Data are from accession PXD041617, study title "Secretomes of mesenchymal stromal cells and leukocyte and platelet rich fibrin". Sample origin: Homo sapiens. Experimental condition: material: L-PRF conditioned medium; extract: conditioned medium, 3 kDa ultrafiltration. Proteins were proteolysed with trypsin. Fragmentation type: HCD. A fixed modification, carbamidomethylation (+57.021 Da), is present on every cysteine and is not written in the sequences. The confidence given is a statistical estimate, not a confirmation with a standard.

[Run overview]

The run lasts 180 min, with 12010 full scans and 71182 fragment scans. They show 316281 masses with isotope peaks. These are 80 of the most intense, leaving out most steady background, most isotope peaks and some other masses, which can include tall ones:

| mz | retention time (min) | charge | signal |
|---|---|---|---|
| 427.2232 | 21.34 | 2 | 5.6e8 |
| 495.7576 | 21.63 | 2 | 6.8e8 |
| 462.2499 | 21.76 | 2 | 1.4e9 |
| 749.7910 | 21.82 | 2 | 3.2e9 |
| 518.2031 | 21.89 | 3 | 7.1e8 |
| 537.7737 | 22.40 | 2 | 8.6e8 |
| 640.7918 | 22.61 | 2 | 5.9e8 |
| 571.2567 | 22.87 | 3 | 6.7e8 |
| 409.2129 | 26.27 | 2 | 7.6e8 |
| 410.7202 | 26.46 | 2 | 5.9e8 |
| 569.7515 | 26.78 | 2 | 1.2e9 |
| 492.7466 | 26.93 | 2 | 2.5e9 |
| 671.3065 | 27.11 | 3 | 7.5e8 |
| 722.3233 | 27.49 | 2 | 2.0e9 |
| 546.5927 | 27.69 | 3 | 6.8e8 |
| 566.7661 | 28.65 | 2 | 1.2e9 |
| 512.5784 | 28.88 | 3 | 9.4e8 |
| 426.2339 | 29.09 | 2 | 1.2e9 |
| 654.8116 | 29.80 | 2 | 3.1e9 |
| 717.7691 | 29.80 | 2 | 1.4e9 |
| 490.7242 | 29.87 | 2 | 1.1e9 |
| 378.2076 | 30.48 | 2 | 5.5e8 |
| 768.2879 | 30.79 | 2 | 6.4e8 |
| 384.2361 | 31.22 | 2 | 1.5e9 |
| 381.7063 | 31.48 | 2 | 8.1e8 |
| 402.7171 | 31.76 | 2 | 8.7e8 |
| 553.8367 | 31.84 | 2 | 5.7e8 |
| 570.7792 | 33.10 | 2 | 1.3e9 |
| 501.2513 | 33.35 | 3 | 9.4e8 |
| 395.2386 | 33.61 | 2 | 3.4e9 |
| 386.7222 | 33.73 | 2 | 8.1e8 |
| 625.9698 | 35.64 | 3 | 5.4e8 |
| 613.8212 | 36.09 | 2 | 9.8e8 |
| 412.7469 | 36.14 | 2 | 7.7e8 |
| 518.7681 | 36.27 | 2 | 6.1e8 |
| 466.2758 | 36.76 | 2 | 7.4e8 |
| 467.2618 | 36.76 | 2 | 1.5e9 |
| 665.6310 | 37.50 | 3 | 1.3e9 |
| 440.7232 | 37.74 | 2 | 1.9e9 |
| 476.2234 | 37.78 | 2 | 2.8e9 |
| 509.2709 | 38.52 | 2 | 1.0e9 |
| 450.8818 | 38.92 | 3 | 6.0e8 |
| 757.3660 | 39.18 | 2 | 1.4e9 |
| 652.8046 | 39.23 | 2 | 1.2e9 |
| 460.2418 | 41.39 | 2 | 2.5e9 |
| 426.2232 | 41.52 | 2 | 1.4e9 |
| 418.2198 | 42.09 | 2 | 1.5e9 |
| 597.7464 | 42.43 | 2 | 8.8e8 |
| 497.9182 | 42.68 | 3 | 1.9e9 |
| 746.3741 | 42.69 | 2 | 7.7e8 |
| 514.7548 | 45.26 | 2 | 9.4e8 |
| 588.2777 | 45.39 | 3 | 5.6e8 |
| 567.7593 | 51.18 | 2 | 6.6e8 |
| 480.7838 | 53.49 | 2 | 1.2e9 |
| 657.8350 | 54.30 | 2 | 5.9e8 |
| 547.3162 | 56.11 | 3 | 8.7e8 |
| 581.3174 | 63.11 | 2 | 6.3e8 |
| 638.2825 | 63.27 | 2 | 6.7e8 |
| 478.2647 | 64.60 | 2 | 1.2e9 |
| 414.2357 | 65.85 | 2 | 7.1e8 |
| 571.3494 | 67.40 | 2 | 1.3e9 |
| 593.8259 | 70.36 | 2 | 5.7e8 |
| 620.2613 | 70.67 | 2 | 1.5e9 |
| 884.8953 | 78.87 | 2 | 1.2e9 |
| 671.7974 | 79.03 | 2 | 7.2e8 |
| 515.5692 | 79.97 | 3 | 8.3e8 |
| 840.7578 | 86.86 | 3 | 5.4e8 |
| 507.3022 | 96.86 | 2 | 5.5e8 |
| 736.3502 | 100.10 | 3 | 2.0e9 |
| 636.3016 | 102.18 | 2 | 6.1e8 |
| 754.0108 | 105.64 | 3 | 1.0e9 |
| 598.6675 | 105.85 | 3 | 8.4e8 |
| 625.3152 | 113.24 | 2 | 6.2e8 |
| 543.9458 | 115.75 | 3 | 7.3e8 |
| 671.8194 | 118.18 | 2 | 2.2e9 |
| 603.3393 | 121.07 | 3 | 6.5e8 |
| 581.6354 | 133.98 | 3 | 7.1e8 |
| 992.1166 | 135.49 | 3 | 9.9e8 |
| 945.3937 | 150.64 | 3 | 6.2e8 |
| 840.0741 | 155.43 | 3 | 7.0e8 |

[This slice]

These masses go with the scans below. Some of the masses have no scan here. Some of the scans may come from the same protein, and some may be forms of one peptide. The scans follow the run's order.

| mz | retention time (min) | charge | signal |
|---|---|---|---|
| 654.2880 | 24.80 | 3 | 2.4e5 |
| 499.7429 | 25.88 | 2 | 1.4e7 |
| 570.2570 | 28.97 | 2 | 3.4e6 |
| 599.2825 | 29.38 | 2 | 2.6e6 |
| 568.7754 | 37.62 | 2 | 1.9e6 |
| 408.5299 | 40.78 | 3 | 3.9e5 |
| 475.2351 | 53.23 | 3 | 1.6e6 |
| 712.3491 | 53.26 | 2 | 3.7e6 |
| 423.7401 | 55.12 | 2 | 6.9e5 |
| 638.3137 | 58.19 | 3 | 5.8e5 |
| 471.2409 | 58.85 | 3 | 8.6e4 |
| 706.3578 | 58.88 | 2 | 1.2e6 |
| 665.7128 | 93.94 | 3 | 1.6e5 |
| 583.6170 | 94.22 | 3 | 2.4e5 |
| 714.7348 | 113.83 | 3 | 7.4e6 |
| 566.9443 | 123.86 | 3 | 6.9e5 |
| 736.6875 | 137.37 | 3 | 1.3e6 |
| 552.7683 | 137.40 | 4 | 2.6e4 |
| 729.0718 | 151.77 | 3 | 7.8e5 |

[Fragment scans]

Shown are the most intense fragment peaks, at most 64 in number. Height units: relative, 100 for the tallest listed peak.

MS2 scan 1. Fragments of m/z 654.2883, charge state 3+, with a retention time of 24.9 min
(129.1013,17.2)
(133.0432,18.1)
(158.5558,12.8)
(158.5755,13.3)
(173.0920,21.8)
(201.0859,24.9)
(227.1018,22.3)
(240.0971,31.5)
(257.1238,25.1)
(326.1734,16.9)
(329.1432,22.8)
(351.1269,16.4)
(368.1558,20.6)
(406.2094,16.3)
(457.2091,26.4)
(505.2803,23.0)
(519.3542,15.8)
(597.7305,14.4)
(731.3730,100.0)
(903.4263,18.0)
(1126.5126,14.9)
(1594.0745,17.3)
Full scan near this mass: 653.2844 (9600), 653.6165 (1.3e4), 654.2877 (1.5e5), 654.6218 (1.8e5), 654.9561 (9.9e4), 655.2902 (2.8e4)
Match: AEQQQQQGCGDPEVMQK
Est. probability: 90%
Peak identities:
129.10  y1-H2O
133.04  Imm-C(cam)
173.09  a2
201.09  b2
227.10  int. PE
257.12  int. QQ
329.14  b3
406.21  y3
457.21  b4
505.28  y4
731.37  y6
903.43  y8

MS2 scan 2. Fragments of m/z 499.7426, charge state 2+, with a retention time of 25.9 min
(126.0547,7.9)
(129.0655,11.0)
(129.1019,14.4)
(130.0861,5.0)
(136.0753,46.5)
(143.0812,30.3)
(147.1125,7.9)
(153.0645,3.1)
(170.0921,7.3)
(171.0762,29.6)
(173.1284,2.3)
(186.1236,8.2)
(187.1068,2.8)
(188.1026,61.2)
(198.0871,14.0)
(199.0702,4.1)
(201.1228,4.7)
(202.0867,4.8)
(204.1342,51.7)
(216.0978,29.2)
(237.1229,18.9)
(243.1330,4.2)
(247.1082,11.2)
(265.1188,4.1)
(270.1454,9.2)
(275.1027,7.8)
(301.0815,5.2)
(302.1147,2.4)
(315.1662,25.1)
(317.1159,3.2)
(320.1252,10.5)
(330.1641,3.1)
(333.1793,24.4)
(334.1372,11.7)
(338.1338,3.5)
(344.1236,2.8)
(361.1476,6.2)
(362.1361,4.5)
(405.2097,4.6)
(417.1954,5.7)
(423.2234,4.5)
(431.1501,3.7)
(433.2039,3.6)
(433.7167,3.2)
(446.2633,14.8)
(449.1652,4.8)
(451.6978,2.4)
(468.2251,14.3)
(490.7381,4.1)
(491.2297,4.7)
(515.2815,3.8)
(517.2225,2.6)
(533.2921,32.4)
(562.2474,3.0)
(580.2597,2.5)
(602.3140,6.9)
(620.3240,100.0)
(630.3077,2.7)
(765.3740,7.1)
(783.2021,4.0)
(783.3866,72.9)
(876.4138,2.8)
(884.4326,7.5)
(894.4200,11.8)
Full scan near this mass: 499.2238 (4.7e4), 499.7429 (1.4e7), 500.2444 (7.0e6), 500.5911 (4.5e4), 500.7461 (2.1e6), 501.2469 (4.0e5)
Match: NTYSSLEGK
Est. probability: 99%
Peak identities:
129.10  y1-H2O
130.09  y1-NH3
136.08  Imm-Y
147.11  y1
173.13  int. SL-CO
186.12  y2-H2O
187.11  y2-NH3
188.10  a2
198.09  b2-H2O
199.07  b2-NH3
201.12  int. SL
204.13  y2
216.10  b2
237.12  int. TY-CO
243.13  int. LE
247.11  int. TY-H2O
265.12  int. TY
315.17  y3-H2O
320.13  int. YSS-H2O
330.16  int. SLE
333.18  y3
338.13  int. YSS
361.15  b3-H2O
362.14  b3-NH3
417.20  int. SSLE
433.72  y8-H2O^2
446.26  y4
449.17  b4-NH3
490.74  precursor-H2O^2
491.23  precursor-NH3^2
515.28  y5-H2O
533.29  y5
602.31  y6-H2O
620.32  y6
765.37  y7-H2O
783.39  y7
884.43  y8

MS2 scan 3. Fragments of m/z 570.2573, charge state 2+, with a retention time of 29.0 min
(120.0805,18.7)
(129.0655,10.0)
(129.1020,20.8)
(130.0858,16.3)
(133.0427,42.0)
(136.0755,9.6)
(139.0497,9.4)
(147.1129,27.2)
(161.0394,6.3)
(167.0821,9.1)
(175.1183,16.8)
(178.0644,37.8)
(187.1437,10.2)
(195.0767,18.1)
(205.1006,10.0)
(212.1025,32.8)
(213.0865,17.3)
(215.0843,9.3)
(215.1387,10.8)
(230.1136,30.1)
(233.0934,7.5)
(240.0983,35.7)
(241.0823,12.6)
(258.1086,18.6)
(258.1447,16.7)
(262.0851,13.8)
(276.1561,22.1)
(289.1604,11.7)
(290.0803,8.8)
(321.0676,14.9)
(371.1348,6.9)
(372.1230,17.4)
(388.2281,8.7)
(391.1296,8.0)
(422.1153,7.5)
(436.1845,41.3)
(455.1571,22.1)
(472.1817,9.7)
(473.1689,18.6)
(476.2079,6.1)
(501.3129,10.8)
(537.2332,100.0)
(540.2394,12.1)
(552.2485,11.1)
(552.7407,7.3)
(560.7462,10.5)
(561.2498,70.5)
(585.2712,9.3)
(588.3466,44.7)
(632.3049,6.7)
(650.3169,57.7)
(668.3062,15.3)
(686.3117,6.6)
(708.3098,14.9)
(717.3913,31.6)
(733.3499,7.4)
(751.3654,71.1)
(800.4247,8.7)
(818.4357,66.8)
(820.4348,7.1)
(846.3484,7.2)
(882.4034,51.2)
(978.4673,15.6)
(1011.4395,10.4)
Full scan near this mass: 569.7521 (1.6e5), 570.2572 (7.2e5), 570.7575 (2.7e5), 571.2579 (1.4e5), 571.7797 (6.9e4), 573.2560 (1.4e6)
Match: QEMTLTCEK
Est. probability: 99%
Peak identities:
129.10  y1-H2O
130.09  y1-NH3
133.04  Imm-C(cam)
147.11  y1
187.14  int. TL-CO
205.10  int. MT-CO
215.08  int. MT-H2O
215.14  int. TL
230.11  a2
233.09  int. MT
240.10  b2-H2O
241.08  b2-NH3
258.11  b2
258.14  y2-H2O
262.09  int. TC
276.16  y2
290.08  int. CE
371.13  b3-H2O
372.12  b3-NH3
391.13  int. TCE
436.18  y3
472.18  b4-H2O
473.17  b4-NH3
537.23  y4
561.25  precursor-H2O^2
585.27  b5-H2O
632.30  y5-H2O
650.32  y5
686.31  b6-H2O
733.35  y6-H2O
751.37  y6
846.35  b7-H2O
882.40  y7
1011.44  y8

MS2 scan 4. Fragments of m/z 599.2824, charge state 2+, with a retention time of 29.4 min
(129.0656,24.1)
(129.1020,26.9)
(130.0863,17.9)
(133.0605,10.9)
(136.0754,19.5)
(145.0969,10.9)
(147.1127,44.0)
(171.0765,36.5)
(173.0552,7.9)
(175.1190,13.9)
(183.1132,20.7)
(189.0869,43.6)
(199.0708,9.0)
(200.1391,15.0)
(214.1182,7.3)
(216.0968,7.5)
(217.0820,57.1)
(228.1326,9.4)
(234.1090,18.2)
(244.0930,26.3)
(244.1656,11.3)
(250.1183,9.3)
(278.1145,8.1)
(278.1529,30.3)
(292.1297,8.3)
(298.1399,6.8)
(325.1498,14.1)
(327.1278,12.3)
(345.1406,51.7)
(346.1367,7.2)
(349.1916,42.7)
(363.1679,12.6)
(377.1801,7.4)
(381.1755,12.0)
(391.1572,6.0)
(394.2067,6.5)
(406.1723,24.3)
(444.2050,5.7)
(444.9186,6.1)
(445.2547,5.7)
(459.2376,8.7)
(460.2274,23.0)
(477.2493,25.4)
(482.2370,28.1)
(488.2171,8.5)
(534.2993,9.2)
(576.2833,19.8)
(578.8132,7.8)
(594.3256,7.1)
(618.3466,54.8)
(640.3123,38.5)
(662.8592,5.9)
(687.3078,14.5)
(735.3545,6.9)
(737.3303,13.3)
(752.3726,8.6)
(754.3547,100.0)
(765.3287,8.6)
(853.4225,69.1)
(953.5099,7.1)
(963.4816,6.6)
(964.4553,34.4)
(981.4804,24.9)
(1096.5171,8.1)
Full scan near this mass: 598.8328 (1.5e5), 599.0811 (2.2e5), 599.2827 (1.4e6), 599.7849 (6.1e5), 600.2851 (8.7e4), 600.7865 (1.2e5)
Match: TDQVNYQAMK
Est. probability: 99%
Peak identities:
129.10  y1-H2O
130.09  y1-NH3
136.08  Imm-Y
147.11  y1
189.09  a2
199.07  b2-H2O
200.14  int. QV-CO
214.12  int. VN
216.10  int. DQ-CO
217.08  b2
228.13  int. QV
244.09  int. DQ
250.12  int. NY-CO
278.11  int. NY
278.15  y2
292.13  int. YQ
327.13  b3-H2O
345.14  b3
349.19  y3
363.17  int. YQA
377.18  int. VNY
406.17  int. NYQ
444.21  b4
459.24  y4-H2O
460.23  y4-NH3
477.25  y4
640.31  y5
737.33  y6-NH3
754.35  y6
853.42  y7
964.46  y8-NH3
981.48  y8
1096.52  y9

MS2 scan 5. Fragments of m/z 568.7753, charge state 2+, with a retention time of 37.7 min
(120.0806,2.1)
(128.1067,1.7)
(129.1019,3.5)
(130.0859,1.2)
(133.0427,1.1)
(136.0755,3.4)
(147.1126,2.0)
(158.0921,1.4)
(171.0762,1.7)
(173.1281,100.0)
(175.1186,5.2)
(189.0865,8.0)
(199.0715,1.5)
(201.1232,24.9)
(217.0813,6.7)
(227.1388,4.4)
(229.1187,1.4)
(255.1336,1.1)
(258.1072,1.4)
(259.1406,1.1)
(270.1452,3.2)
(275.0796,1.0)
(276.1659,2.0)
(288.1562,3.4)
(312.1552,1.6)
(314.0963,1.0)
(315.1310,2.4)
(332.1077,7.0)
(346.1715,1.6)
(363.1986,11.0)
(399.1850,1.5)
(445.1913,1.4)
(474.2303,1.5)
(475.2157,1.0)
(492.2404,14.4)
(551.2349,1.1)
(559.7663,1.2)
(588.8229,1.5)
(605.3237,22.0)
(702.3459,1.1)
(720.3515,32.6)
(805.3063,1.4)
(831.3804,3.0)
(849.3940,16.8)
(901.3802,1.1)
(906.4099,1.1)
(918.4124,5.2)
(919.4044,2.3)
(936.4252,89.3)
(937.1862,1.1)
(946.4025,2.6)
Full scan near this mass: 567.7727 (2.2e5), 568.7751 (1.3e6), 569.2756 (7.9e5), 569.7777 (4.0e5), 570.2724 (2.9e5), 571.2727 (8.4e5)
Match: SLSEDLESTR
Est. probability: 99%
Peak identities:
158.09  y1-NH3
171.08  int. ST-H2O
173.13  a2
175.12  y1
189.09  int. ST
199.07  int. SE-H2O
201.12  b2
217.08  int. SE
229.12  int. DL
259.14  y2-NH3
270.15  b3-H2O
276.17  y2
288.16  b3
314.10  int. SED-H2O
332.11  int. SED
346.17  y3-NH3
363.20  y3
399.19  b4-H2O
445.19  int. LSED
474.23  y4-H2O
475.22  y4-NH3
492.24  y4
559.77  precursor-H2O^2
605.32  y5
702.35  y6-H2O
720.35  y6
831.38  y7-H2O
849.39  y7
918.41  y8-H2O
919.40  y8-NH3
936.43  y8

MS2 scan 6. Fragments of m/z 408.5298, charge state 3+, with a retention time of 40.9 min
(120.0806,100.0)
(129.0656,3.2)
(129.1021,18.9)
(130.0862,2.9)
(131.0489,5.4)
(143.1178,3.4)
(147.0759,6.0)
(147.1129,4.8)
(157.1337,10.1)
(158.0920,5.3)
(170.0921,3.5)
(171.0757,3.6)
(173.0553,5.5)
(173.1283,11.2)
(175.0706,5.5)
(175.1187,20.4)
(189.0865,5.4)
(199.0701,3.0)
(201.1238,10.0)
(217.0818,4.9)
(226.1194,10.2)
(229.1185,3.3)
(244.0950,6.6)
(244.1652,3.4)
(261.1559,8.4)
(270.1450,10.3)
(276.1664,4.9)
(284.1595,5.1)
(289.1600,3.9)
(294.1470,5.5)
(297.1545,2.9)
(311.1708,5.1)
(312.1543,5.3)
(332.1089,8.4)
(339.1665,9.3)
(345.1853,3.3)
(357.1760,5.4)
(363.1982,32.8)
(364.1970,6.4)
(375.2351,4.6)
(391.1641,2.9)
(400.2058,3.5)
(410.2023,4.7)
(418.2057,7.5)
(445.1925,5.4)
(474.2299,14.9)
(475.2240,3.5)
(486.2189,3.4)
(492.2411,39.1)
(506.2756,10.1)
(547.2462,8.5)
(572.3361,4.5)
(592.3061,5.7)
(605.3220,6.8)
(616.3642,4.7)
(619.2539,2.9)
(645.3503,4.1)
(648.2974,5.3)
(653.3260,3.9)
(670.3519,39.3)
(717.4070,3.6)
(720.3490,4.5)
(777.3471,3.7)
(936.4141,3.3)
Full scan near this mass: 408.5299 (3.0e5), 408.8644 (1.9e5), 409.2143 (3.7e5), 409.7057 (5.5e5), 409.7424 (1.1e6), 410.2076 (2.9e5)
Against scan 5, the neutral mass is about 87.03 Da heavier. Recurring here: scan 5's y1, y2, y3, y4, y5, y6 and y8.
Match: SSLSEDLESTR
Est. probability: 99%
Peak identities:
147.08  a2
158.09  y1-NH3
175.07  b2
175.12  y1
270.15  b3-H2O
276.17  y2
332.11  int. SED
345.19  y3-H2O
357.18  b4-H2O
363.20  y3
445.19  int. LSED
474.23  y4-H2O
486.22  b5-H2O
492.24  y4
605.32  y5
619.25  b6
720.35  y6
936.41  y8

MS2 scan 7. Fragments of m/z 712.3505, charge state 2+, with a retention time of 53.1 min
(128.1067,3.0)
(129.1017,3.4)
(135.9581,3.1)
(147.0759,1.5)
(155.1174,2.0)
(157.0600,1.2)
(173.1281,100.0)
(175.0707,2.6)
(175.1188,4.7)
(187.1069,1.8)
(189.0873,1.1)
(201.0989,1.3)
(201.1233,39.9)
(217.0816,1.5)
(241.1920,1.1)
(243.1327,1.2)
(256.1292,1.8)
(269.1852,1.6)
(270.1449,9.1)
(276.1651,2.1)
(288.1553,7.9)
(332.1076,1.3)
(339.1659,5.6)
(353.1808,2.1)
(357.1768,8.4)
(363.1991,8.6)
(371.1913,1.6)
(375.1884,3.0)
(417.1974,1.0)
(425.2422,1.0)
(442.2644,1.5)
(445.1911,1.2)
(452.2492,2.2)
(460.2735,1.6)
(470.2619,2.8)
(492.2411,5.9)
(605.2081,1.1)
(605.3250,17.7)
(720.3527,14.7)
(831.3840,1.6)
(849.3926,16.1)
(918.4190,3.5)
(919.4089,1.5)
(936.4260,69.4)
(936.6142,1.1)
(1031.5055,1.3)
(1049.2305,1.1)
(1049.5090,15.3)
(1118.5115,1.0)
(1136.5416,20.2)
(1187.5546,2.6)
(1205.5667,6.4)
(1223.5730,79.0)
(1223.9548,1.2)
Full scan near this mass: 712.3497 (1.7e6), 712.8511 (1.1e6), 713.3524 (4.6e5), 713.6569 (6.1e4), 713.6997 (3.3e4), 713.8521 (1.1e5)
Compared with scan 6, this peptide measures about 200.12 Da heavier. The peaks in common include that scan's y1, y2, y3, y4, y5, y6 and y8. Shifted by that mass: scan 6's b2 to 375.19 (b4 here).
Match: TVSSLSEDLESTR
Est. probability: 99%
Peak identities:
147.08  int. SS-CO
157.06  int. SS-H2O
173.13  a2
175.07  int. SS
175.12  y1
187.11  int. VS
189.09  int. ST
201.12  b2
217.08  int. SE
243.13  int. LE
270.14  b3-H2O
276.17  y2
288.16  b3
332.11  int. SED
357.18  b4-H2O
363.20  y3
375.19  b4
417.20  int. SLSE
445.19  int. LSED
470.26  b5-H2O
492.24  y4
605.33  y5
720.35  y6
831.38  y7-H2O
849.39  y7
918.42  y8-H2O
936.43  y8
1031.51  y9-H2O
1049.51  y9
1136.54  y10
1205.57  y11-H2O
1223.57  y11

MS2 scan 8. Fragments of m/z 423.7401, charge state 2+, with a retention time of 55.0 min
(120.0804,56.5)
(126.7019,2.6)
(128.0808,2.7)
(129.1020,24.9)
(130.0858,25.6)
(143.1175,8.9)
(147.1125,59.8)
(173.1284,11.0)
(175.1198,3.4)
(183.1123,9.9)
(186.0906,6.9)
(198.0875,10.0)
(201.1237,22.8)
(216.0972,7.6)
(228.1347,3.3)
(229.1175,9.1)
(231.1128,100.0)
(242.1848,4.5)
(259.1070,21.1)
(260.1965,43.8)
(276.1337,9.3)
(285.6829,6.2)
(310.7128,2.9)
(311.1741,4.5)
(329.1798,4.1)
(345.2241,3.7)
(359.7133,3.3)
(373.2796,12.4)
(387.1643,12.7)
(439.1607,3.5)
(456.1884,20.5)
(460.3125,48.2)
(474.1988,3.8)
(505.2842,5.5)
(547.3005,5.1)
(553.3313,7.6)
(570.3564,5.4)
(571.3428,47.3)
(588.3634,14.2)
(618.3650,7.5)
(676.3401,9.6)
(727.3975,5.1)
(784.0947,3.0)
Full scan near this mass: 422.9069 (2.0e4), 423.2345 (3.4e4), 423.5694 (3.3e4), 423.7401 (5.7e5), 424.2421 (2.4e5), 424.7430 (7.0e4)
Match: [Glu->pyro-Glu]-EFQSLLK
Est. probability: 75%
Peak identities:
120.08  Imm-F
129.10  y1-H2O
130.09  y1-NH3
147.11  y1
173.13  int. SL-CO
183.11  int. SL-H2O
198.09  int. QS-H2O
201.12  int. SL
216.10  int. QS
231.11  a2
242.18  y2-H2O
259.11  b2
260.20  y2
276.13  int. FQ
285.68  y5-H2O^2
329.18  int. QSL
359.71  y6-NH3^2
373.28  y3
387.16  b3
456.19  b4-H2O
460.31  y4
474.20  b4
570.36  y5-H2O
571.34  y5-NH3

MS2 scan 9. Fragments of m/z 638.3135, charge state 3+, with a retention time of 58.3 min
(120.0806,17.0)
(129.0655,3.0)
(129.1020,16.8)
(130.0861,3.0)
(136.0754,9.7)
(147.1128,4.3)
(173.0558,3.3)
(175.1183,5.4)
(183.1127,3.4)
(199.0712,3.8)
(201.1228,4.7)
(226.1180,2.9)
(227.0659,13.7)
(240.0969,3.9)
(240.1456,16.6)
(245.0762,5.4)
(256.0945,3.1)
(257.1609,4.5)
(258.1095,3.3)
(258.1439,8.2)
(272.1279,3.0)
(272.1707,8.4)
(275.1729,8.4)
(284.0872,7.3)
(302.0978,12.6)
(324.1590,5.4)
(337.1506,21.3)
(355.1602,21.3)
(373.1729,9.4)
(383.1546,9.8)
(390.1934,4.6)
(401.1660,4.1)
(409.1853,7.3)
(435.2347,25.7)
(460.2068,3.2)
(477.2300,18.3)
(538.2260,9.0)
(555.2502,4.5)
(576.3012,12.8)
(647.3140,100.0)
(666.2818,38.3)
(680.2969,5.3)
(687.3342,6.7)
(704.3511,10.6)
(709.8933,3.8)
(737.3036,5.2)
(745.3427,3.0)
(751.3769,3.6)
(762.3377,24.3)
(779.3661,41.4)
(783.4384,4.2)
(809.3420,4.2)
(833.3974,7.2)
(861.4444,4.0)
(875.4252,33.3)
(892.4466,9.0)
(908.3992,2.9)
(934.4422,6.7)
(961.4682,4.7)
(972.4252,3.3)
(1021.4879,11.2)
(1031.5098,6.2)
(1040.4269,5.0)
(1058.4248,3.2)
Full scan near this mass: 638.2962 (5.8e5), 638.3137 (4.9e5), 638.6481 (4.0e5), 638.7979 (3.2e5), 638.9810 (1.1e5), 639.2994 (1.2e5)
Match: [Carbamyl]-EVHEQLLSTEQVSDQK
Est. probability: 90%
Peak identities:
129.10  y1-H2O
130.09  y1-NH3
147.11  y1
173.06  b1
183.11  int. LS-H2O
201.12  int. LS
240.10  int. EQ-H2O
257.16  y2-H2O
258.11  int. EQ
258.14  y2-NH3
272.13  b2
275.17  y2
373.17  y3-NH3
390.19  y3
409.19  b3
460.21  y4-NH3
477.23  y4
538.23  b4
576.30  y5
666.28  b5
687.33  y6-NH3
704.35  y6
751.38  a6
762.34  b6-NH3
779.37  b6
833.40  y7
875.43  b7-NH3
892.45  b7
934.44  y8
961.47  b8-H2O
1021.49  y9

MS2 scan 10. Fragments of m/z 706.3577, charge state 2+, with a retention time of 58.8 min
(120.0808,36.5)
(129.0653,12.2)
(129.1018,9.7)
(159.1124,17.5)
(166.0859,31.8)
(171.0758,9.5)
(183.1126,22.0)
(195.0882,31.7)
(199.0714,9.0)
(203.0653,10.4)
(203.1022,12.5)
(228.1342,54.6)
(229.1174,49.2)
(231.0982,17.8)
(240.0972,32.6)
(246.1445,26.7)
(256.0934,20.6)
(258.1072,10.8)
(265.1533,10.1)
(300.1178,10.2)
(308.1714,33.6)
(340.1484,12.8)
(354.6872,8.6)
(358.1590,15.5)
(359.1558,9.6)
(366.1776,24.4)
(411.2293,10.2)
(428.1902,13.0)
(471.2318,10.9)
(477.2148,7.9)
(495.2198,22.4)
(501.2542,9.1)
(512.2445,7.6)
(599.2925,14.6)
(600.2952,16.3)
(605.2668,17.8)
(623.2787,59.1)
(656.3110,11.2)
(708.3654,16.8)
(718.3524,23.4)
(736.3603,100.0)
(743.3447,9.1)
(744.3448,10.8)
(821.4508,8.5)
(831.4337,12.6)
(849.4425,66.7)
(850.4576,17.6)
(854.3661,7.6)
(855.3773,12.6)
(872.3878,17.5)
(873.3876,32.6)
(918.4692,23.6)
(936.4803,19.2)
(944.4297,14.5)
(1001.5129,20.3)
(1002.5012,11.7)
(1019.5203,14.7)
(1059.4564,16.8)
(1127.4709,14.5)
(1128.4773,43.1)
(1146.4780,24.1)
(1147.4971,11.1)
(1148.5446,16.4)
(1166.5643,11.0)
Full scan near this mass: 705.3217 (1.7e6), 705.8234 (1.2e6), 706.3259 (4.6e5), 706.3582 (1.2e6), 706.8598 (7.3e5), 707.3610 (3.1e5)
Match: EVHEQLLSTEQV
Est. probability: 99%
Peak identities:
228.13  y2-H2O
229.12  b2
246.14  y2
358.16  y3-NH3
359.16  int. TEQ
366.18  b3
477.21  b4-H2O
495.22  b4
605.27  b5-H2O
623.28  b5
708.37  a6
718.35  b6-H2O
736.36  b6
821.45  a7
831.43  b7-H2O
849.44  b7
918.47  b8-H2O
936.48  b8
1019.52  b9-H2O
1148.54  b10-H2O
1166.56  b10

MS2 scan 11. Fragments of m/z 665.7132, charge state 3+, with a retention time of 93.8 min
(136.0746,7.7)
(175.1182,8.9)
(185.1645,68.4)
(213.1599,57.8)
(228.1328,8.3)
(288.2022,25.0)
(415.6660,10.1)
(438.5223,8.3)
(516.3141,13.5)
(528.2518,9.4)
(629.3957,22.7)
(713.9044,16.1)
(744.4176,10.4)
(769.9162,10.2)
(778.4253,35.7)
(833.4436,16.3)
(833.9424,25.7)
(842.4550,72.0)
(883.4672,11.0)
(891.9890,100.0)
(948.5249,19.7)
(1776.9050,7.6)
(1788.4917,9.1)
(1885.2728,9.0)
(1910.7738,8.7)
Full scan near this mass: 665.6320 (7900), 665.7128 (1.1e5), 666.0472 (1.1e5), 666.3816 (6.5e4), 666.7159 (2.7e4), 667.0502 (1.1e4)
Match: VLVQENRPTLTDIVELR
Est. probability: 99%
Peak identities:
175.12  y1
185.16  a2
213.16  b2
228.13  int. VQ
288.20  y2
516.31  y4
528.25  int. QENR
629.40  y5
713.90  y12^2
744.42  y6
769.92  y13-NH3^2
778.43  y13^2
833.44  y14-H2O^2
833.94  y14-NH3^2
842.46  y14^2
883.47  y15-NH3^2
891.99  y15^2
948.52  y16^2

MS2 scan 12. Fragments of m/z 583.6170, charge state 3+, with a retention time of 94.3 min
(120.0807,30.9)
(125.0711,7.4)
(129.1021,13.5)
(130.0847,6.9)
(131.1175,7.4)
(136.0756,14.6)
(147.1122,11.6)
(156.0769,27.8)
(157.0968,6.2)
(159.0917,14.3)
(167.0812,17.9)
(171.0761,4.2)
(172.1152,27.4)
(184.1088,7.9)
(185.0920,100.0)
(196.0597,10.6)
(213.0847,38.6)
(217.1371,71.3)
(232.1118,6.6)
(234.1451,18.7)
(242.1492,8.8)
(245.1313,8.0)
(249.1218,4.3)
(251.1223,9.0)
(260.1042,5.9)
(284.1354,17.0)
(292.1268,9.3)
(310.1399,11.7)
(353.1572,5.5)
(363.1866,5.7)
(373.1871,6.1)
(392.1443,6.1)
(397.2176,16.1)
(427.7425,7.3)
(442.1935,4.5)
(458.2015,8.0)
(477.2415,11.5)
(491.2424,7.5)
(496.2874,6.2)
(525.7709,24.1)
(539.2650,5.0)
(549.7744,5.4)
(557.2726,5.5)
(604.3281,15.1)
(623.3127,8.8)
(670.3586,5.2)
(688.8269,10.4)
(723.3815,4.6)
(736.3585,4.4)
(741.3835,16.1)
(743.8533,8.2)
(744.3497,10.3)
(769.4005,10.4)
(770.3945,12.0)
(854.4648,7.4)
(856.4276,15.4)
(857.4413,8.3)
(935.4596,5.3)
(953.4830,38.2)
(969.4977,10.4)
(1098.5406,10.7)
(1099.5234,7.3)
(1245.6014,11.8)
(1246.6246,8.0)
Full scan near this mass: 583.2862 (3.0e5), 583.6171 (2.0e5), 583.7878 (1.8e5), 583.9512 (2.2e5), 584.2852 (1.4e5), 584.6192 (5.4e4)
Match: MLQMFEDLHIQESK
Est. probability: 99%
Peak identities:
120.08  Imm-F
129.10  y1-H2O
130.08  y1-NH3
147.11  y1
217.14  a2
234.15  y2
245.13  b2
363.19  y3
373.19  b3
392.14  int. FED
427.74  y7^2
491.24  y4
549.77  y9^2
604.33  y5
623.31  y10^2
688.83  y11^2
723.38  y6-H2O
741.38  y6
743.85  y12-H2O^2
744.35  y12-NH3^2
854.46  y7
969.50  y8
1098.54  y9
1245.60  y10

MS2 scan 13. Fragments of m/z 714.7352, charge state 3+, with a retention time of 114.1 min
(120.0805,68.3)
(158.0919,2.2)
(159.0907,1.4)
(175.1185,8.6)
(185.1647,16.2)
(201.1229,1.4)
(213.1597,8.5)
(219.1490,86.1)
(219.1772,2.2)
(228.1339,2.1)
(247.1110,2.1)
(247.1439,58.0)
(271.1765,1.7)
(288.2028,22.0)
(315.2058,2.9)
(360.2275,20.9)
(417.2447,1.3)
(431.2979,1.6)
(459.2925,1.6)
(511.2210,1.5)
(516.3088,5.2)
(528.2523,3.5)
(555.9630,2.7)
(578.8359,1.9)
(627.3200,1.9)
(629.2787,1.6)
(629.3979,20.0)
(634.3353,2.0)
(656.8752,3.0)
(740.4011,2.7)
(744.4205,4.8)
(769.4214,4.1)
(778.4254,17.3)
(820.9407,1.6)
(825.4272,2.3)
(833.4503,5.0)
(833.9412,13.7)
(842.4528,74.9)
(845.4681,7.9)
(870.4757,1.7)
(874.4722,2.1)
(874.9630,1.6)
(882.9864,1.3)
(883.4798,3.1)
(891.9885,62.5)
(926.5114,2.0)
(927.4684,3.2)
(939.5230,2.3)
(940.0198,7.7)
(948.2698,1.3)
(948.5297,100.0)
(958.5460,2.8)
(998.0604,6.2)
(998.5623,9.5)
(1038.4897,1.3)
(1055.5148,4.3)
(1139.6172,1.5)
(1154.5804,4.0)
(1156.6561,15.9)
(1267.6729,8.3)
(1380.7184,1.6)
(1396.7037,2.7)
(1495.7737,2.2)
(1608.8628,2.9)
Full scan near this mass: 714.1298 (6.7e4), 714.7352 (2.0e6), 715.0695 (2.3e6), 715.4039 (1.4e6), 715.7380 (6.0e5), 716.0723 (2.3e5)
Relative to scan 11, this peptide measures about 147.07 Da heavier. Recurring here: scan 11's y2, y4, y5, y6, y13^2, y14^2, y15^2 and y16^2. Shifted by that mass: scan 11's b2 to 360.23 (b3 here).
Match: FVLVQENRPTLTDIVELR
Est. probability: 99%
Peak identities:
120.08  Imm-F
158.09  y1-NH3
175.12  y1
185.16  int. VL-CO
213.16  int. VL
219.15  a2
228.13  int. VQ
247.14  b2
271.18  y2-NH3
288.20  y2
315.21  y5^2
360.23  b3
417.24  y3
431.30  a4
459.29  b4
516.31  y4
528.25  int. QENR
578.84  y10^2
629.40  y5
656.88  y11^2
744.42  y6
769.42  y13-H2O^2
778.43  y13^2
833.45  y14-H2O^2
833.94  y14-NH3^2
842.45  y14^2
845.47  y7
882.99  y15-H2O^2
883.48  y15-NH3^2
891.99  y15^2
939.52  y16-H2O^2
940.02  y16-NH3^2
948.53  y16^2
958.55  y8
998.06  y17^2
998.56  y17^2 M+1
1139.62  y10-NH3
1156.66  y10
1495.77  b13-H2O
1608.86  b14-H2O

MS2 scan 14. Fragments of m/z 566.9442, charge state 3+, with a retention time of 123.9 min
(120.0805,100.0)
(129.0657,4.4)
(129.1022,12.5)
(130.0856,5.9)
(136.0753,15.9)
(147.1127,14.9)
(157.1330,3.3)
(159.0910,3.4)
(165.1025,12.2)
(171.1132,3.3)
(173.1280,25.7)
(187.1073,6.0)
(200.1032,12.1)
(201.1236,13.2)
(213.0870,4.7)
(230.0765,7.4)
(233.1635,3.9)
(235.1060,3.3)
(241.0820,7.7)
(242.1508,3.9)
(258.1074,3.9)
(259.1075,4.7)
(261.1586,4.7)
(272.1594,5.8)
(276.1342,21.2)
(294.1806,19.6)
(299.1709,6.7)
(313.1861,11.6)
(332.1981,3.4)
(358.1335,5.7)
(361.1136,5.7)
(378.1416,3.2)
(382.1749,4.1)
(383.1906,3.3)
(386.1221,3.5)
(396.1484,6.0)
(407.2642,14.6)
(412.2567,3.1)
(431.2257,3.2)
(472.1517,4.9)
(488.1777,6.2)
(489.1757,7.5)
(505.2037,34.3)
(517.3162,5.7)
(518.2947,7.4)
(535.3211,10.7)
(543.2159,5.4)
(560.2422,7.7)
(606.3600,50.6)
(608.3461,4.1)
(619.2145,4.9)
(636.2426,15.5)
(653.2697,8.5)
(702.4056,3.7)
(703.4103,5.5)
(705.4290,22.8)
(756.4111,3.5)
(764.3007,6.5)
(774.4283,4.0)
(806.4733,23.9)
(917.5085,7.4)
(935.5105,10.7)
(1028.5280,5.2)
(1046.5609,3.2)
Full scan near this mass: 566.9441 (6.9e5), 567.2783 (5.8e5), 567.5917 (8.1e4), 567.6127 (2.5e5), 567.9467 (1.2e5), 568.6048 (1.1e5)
Match: FQNDMQETVAQLFK
Est. probability: 99%
Peak identities:
120.08  Imm-F
129.10  y1-H2O
130.09  y1-NH3
147.11  y1
171.11  int. VA
173.13  int. TV-CO
200.10  int. AQ
201.12  int. TV
230.08  int. ND
233.16  int. LF-CO
242.15  int. QL
258.11  int. QE
259.11  b2-NH3
261.16  int. LF
272.16  int. TVA
276.13  b2
294.18  y2
299.17  int. VAQ
313.19  int. AQL
358.13  int. QND
361.11  int. NDM
407.26  y3
412.26  int. VAQL
488.18  b4-NH3
489.18  int. QNDM
505.20  b4
518.29  y4-NH3
535.32  y4
606.36  y5
619.21  b5-NH3
636.24  b5
705.43  y6
764.30  b6
806.47  y7
917.51  y8-H2O
935.51  y8
1046.56  y9-NH3

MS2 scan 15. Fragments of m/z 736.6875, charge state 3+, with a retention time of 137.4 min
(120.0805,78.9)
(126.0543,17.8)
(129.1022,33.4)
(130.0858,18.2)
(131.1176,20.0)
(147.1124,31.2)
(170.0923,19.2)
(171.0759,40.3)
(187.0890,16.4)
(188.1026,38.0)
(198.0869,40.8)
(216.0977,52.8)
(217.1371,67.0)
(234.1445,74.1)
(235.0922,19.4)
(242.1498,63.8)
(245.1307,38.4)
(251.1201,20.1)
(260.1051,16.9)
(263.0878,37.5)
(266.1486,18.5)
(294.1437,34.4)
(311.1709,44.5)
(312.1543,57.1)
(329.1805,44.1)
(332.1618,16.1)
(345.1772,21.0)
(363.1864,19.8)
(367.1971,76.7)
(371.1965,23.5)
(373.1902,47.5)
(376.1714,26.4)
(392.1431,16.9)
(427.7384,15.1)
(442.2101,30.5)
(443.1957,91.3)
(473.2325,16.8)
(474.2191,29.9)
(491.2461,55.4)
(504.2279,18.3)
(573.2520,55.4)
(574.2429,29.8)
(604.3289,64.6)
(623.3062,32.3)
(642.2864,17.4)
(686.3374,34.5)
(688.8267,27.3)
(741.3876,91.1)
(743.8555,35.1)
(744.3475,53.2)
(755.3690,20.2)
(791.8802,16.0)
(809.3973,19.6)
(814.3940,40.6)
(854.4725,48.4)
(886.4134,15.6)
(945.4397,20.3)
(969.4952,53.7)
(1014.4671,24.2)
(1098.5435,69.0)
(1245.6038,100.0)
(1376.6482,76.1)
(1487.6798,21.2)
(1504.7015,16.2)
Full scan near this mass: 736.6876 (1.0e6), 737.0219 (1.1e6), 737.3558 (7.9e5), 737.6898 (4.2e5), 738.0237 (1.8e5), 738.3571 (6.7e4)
Compared with scan 12, this peptide measures about 459.21 Da heavier. Shared peaks include that scan's y6, y7, y7^2, y8, y9, y10, y10^2 and y11^2.
Match: QSLMMLQMFEDLHIQESK
Est. probability: 99%
Peak identities:
120.08  Imm-F
129.10  y1-H2O
130.09  y1-NH3
147.11  y1
188.10  a2
198.09  b2-H2O
216.10  b2
217.14  int. LM-CO
234.14  y2
235.09  int. MM-CO
242.15  int. LQ
245.13  int. LM
260.11  int. QM
263.09  int. MM
311.17  b3-H2O
312.15  b3-NH3
329.18  b3
332.16  int. SLM
345.18  y3-H2O
363.19  y3
371.20  y6^2
373.19  int. MLQ
376.17  int. LMM
392.14  int. FED
427.74  y7^2
442.21  b4-H2O
443.20  b4-NH3
473.23  y4-H2O
474.22  y4-NH3
491.25  y4
504.23  int. MMLQ
573.25  b5-H2O
604.33  y5
623.31  y10^2
686.34  b6-H2O
688.83  y11^2
741.39  y6
743.86  y12-H2O^2
744.35  y12-NH3^2
809.40  y13^2
814.39  b7-H2O
854.47  y7
945.44  b8-H2O
969.50  y8
1098.54  y9
1245.60  y10
1376.65  y11
1487.68  y12-NH3
1504.70  y12

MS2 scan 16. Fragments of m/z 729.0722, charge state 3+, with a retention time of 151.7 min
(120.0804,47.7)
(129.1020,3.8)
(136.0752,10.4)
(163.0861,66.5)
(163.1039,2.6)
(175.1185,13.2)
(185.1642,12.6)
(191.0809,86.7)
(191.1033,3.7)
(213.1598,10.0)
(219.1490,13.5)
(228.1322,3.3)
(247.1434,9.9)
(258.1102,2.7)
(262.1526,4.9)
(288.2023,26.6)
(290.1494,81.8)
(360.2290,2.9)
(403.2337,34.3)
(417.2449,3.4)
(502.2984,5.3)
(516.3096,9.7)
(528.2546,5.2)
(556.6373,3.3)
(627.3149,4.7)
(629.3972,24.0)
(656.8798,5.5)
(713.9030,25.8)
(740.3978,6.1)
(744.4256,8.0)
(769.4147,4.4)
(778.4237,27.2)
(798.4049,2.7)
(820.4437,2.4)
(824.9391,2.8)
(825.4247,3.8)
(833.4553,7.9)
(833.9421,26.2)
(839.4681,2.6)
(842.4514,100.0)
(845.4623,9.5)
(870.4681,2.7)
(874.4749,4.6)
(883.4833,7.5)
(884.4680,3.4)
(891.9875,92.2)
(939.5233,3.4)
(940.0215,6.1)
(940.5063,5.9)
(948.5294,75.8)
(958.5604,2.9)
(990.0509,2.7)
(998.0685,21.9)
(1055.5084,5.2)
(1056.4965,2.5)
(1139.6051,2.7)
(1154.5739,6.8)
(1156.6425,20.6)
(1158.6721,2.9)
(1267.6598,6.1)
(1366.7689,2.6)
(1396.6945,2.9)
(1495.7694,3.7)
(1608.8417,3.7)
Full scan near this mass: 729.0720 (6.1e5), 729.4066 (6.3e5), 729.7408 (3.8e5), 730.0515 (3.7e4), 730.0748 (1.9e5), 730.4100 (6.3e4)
Relative to scan 13, this peptide measures about 43.01 Da heavier. The peaks in common include that scan's y6, y8, y11^2, y13^2, y14^2, y15^2, y16^2 and y17^2. Moved by the same mass: scan 13's b2 to 290.15, b3 to 403.23, b4 to 502.30.
Match: [Carbamyl]-FVLVQENRPTLTDIVELR
Est. probability: 90%
Peak identities:
120.08  Imm-F
163.09  a1
175.12  y1
185.16  int. VL-CO
191.08  b1
213.16  int. VL
228.13  int. VQ
258.11  int. QE
262.15  a2
288.20  y2
290.15  b2
403.23  b3
417.24  y3
502.30  b4
516.31  y4
528.25  int. QENR
629.40  y5
656.88  y11^2
713.90  y12^2
744.43  y6
769.41  y13-H2O^2
778.42  y13^2
833.46  y14-H2O^2
833.94  y14-NH3^2
842.45  y14^2
891.99  y15^2
939.52  y16-H2O^2
940.02  y16-NH3^2
940.51  b16-H2O^2
948.53  y16^2
958.56  y8
998.07  y17^2

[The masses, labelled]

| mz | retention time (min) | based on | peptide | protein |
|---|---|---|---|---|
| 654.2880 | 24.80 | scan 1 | AEQQQQQGCGDPEVMQK | MMRN1 |
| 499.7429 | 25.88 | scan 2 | NTYSSLEGK | MMRN1 |
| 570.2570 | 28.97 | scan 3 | QEMTLTCEK | MMRN1 |
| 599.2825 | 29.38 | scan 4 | TDQVNYQAMK | MMRN1 |
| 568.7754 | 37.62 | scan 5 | SLSEDLESTR | MMRN1 |
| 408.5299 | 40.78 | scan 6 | SSLSEDLESTR | MMRN1 |
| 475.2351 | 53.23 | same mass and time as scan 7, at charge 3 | TVSSLSEDLESTR | MMRN1 |
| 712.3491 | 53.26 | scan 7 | TVSSLSEDLESTR | MMRN1 |
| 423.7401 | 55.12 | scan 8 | [Glu->pyro-Glu]-EFQSLLK (uncertain) | MMRN1, if the peptide is right |
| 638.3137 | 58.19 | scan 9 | [Carbamyl]-EVHEQLLSTEQVSDQK | MMRN1 |
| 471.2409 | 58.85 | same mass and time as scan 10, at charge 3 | EVHEQLLSTEQV | MMRN1 |
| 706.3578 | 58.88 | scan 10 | EVHEQLLSTEQV | MMRN1 |
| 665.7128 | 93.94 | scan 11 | VLVQENRPTLTDIVELR | MMRN1 |
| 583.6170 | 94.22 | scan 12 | MLQMFEDLHIQESK | MMRN1 |
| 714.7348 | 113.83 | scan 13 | FVLVQENRPTLTDIVELR | MMRN1 |
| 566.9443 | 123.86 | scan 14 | FQNDMQETVAQLFK | MMRN1 |
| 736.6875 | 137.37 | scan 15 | QSLMMLQMFEDLHIQESK | MMRN1 |
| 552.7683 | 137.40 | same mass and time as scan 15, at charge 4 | QSLMMLQMFEDLHIQESK | MMRN1 |
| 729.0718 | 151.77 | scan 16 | [Carbamyl]-FVLVQENRPTLTDIVELR | MMRN1 |

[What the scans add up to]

- Scans 1, 2, 3, 4, 5, 6, 7, 9, 10, 11, 12, 13, 14, 15 and 16: 14 peptides of Multimerin-1 (MMRN1, Q13201). These scans cover residues 307-323, 325-334, 354-362, 398-424, 443-460, 468-476, 515-530 and 556-573 of its 1228 residues. Scan 8 may belong here too.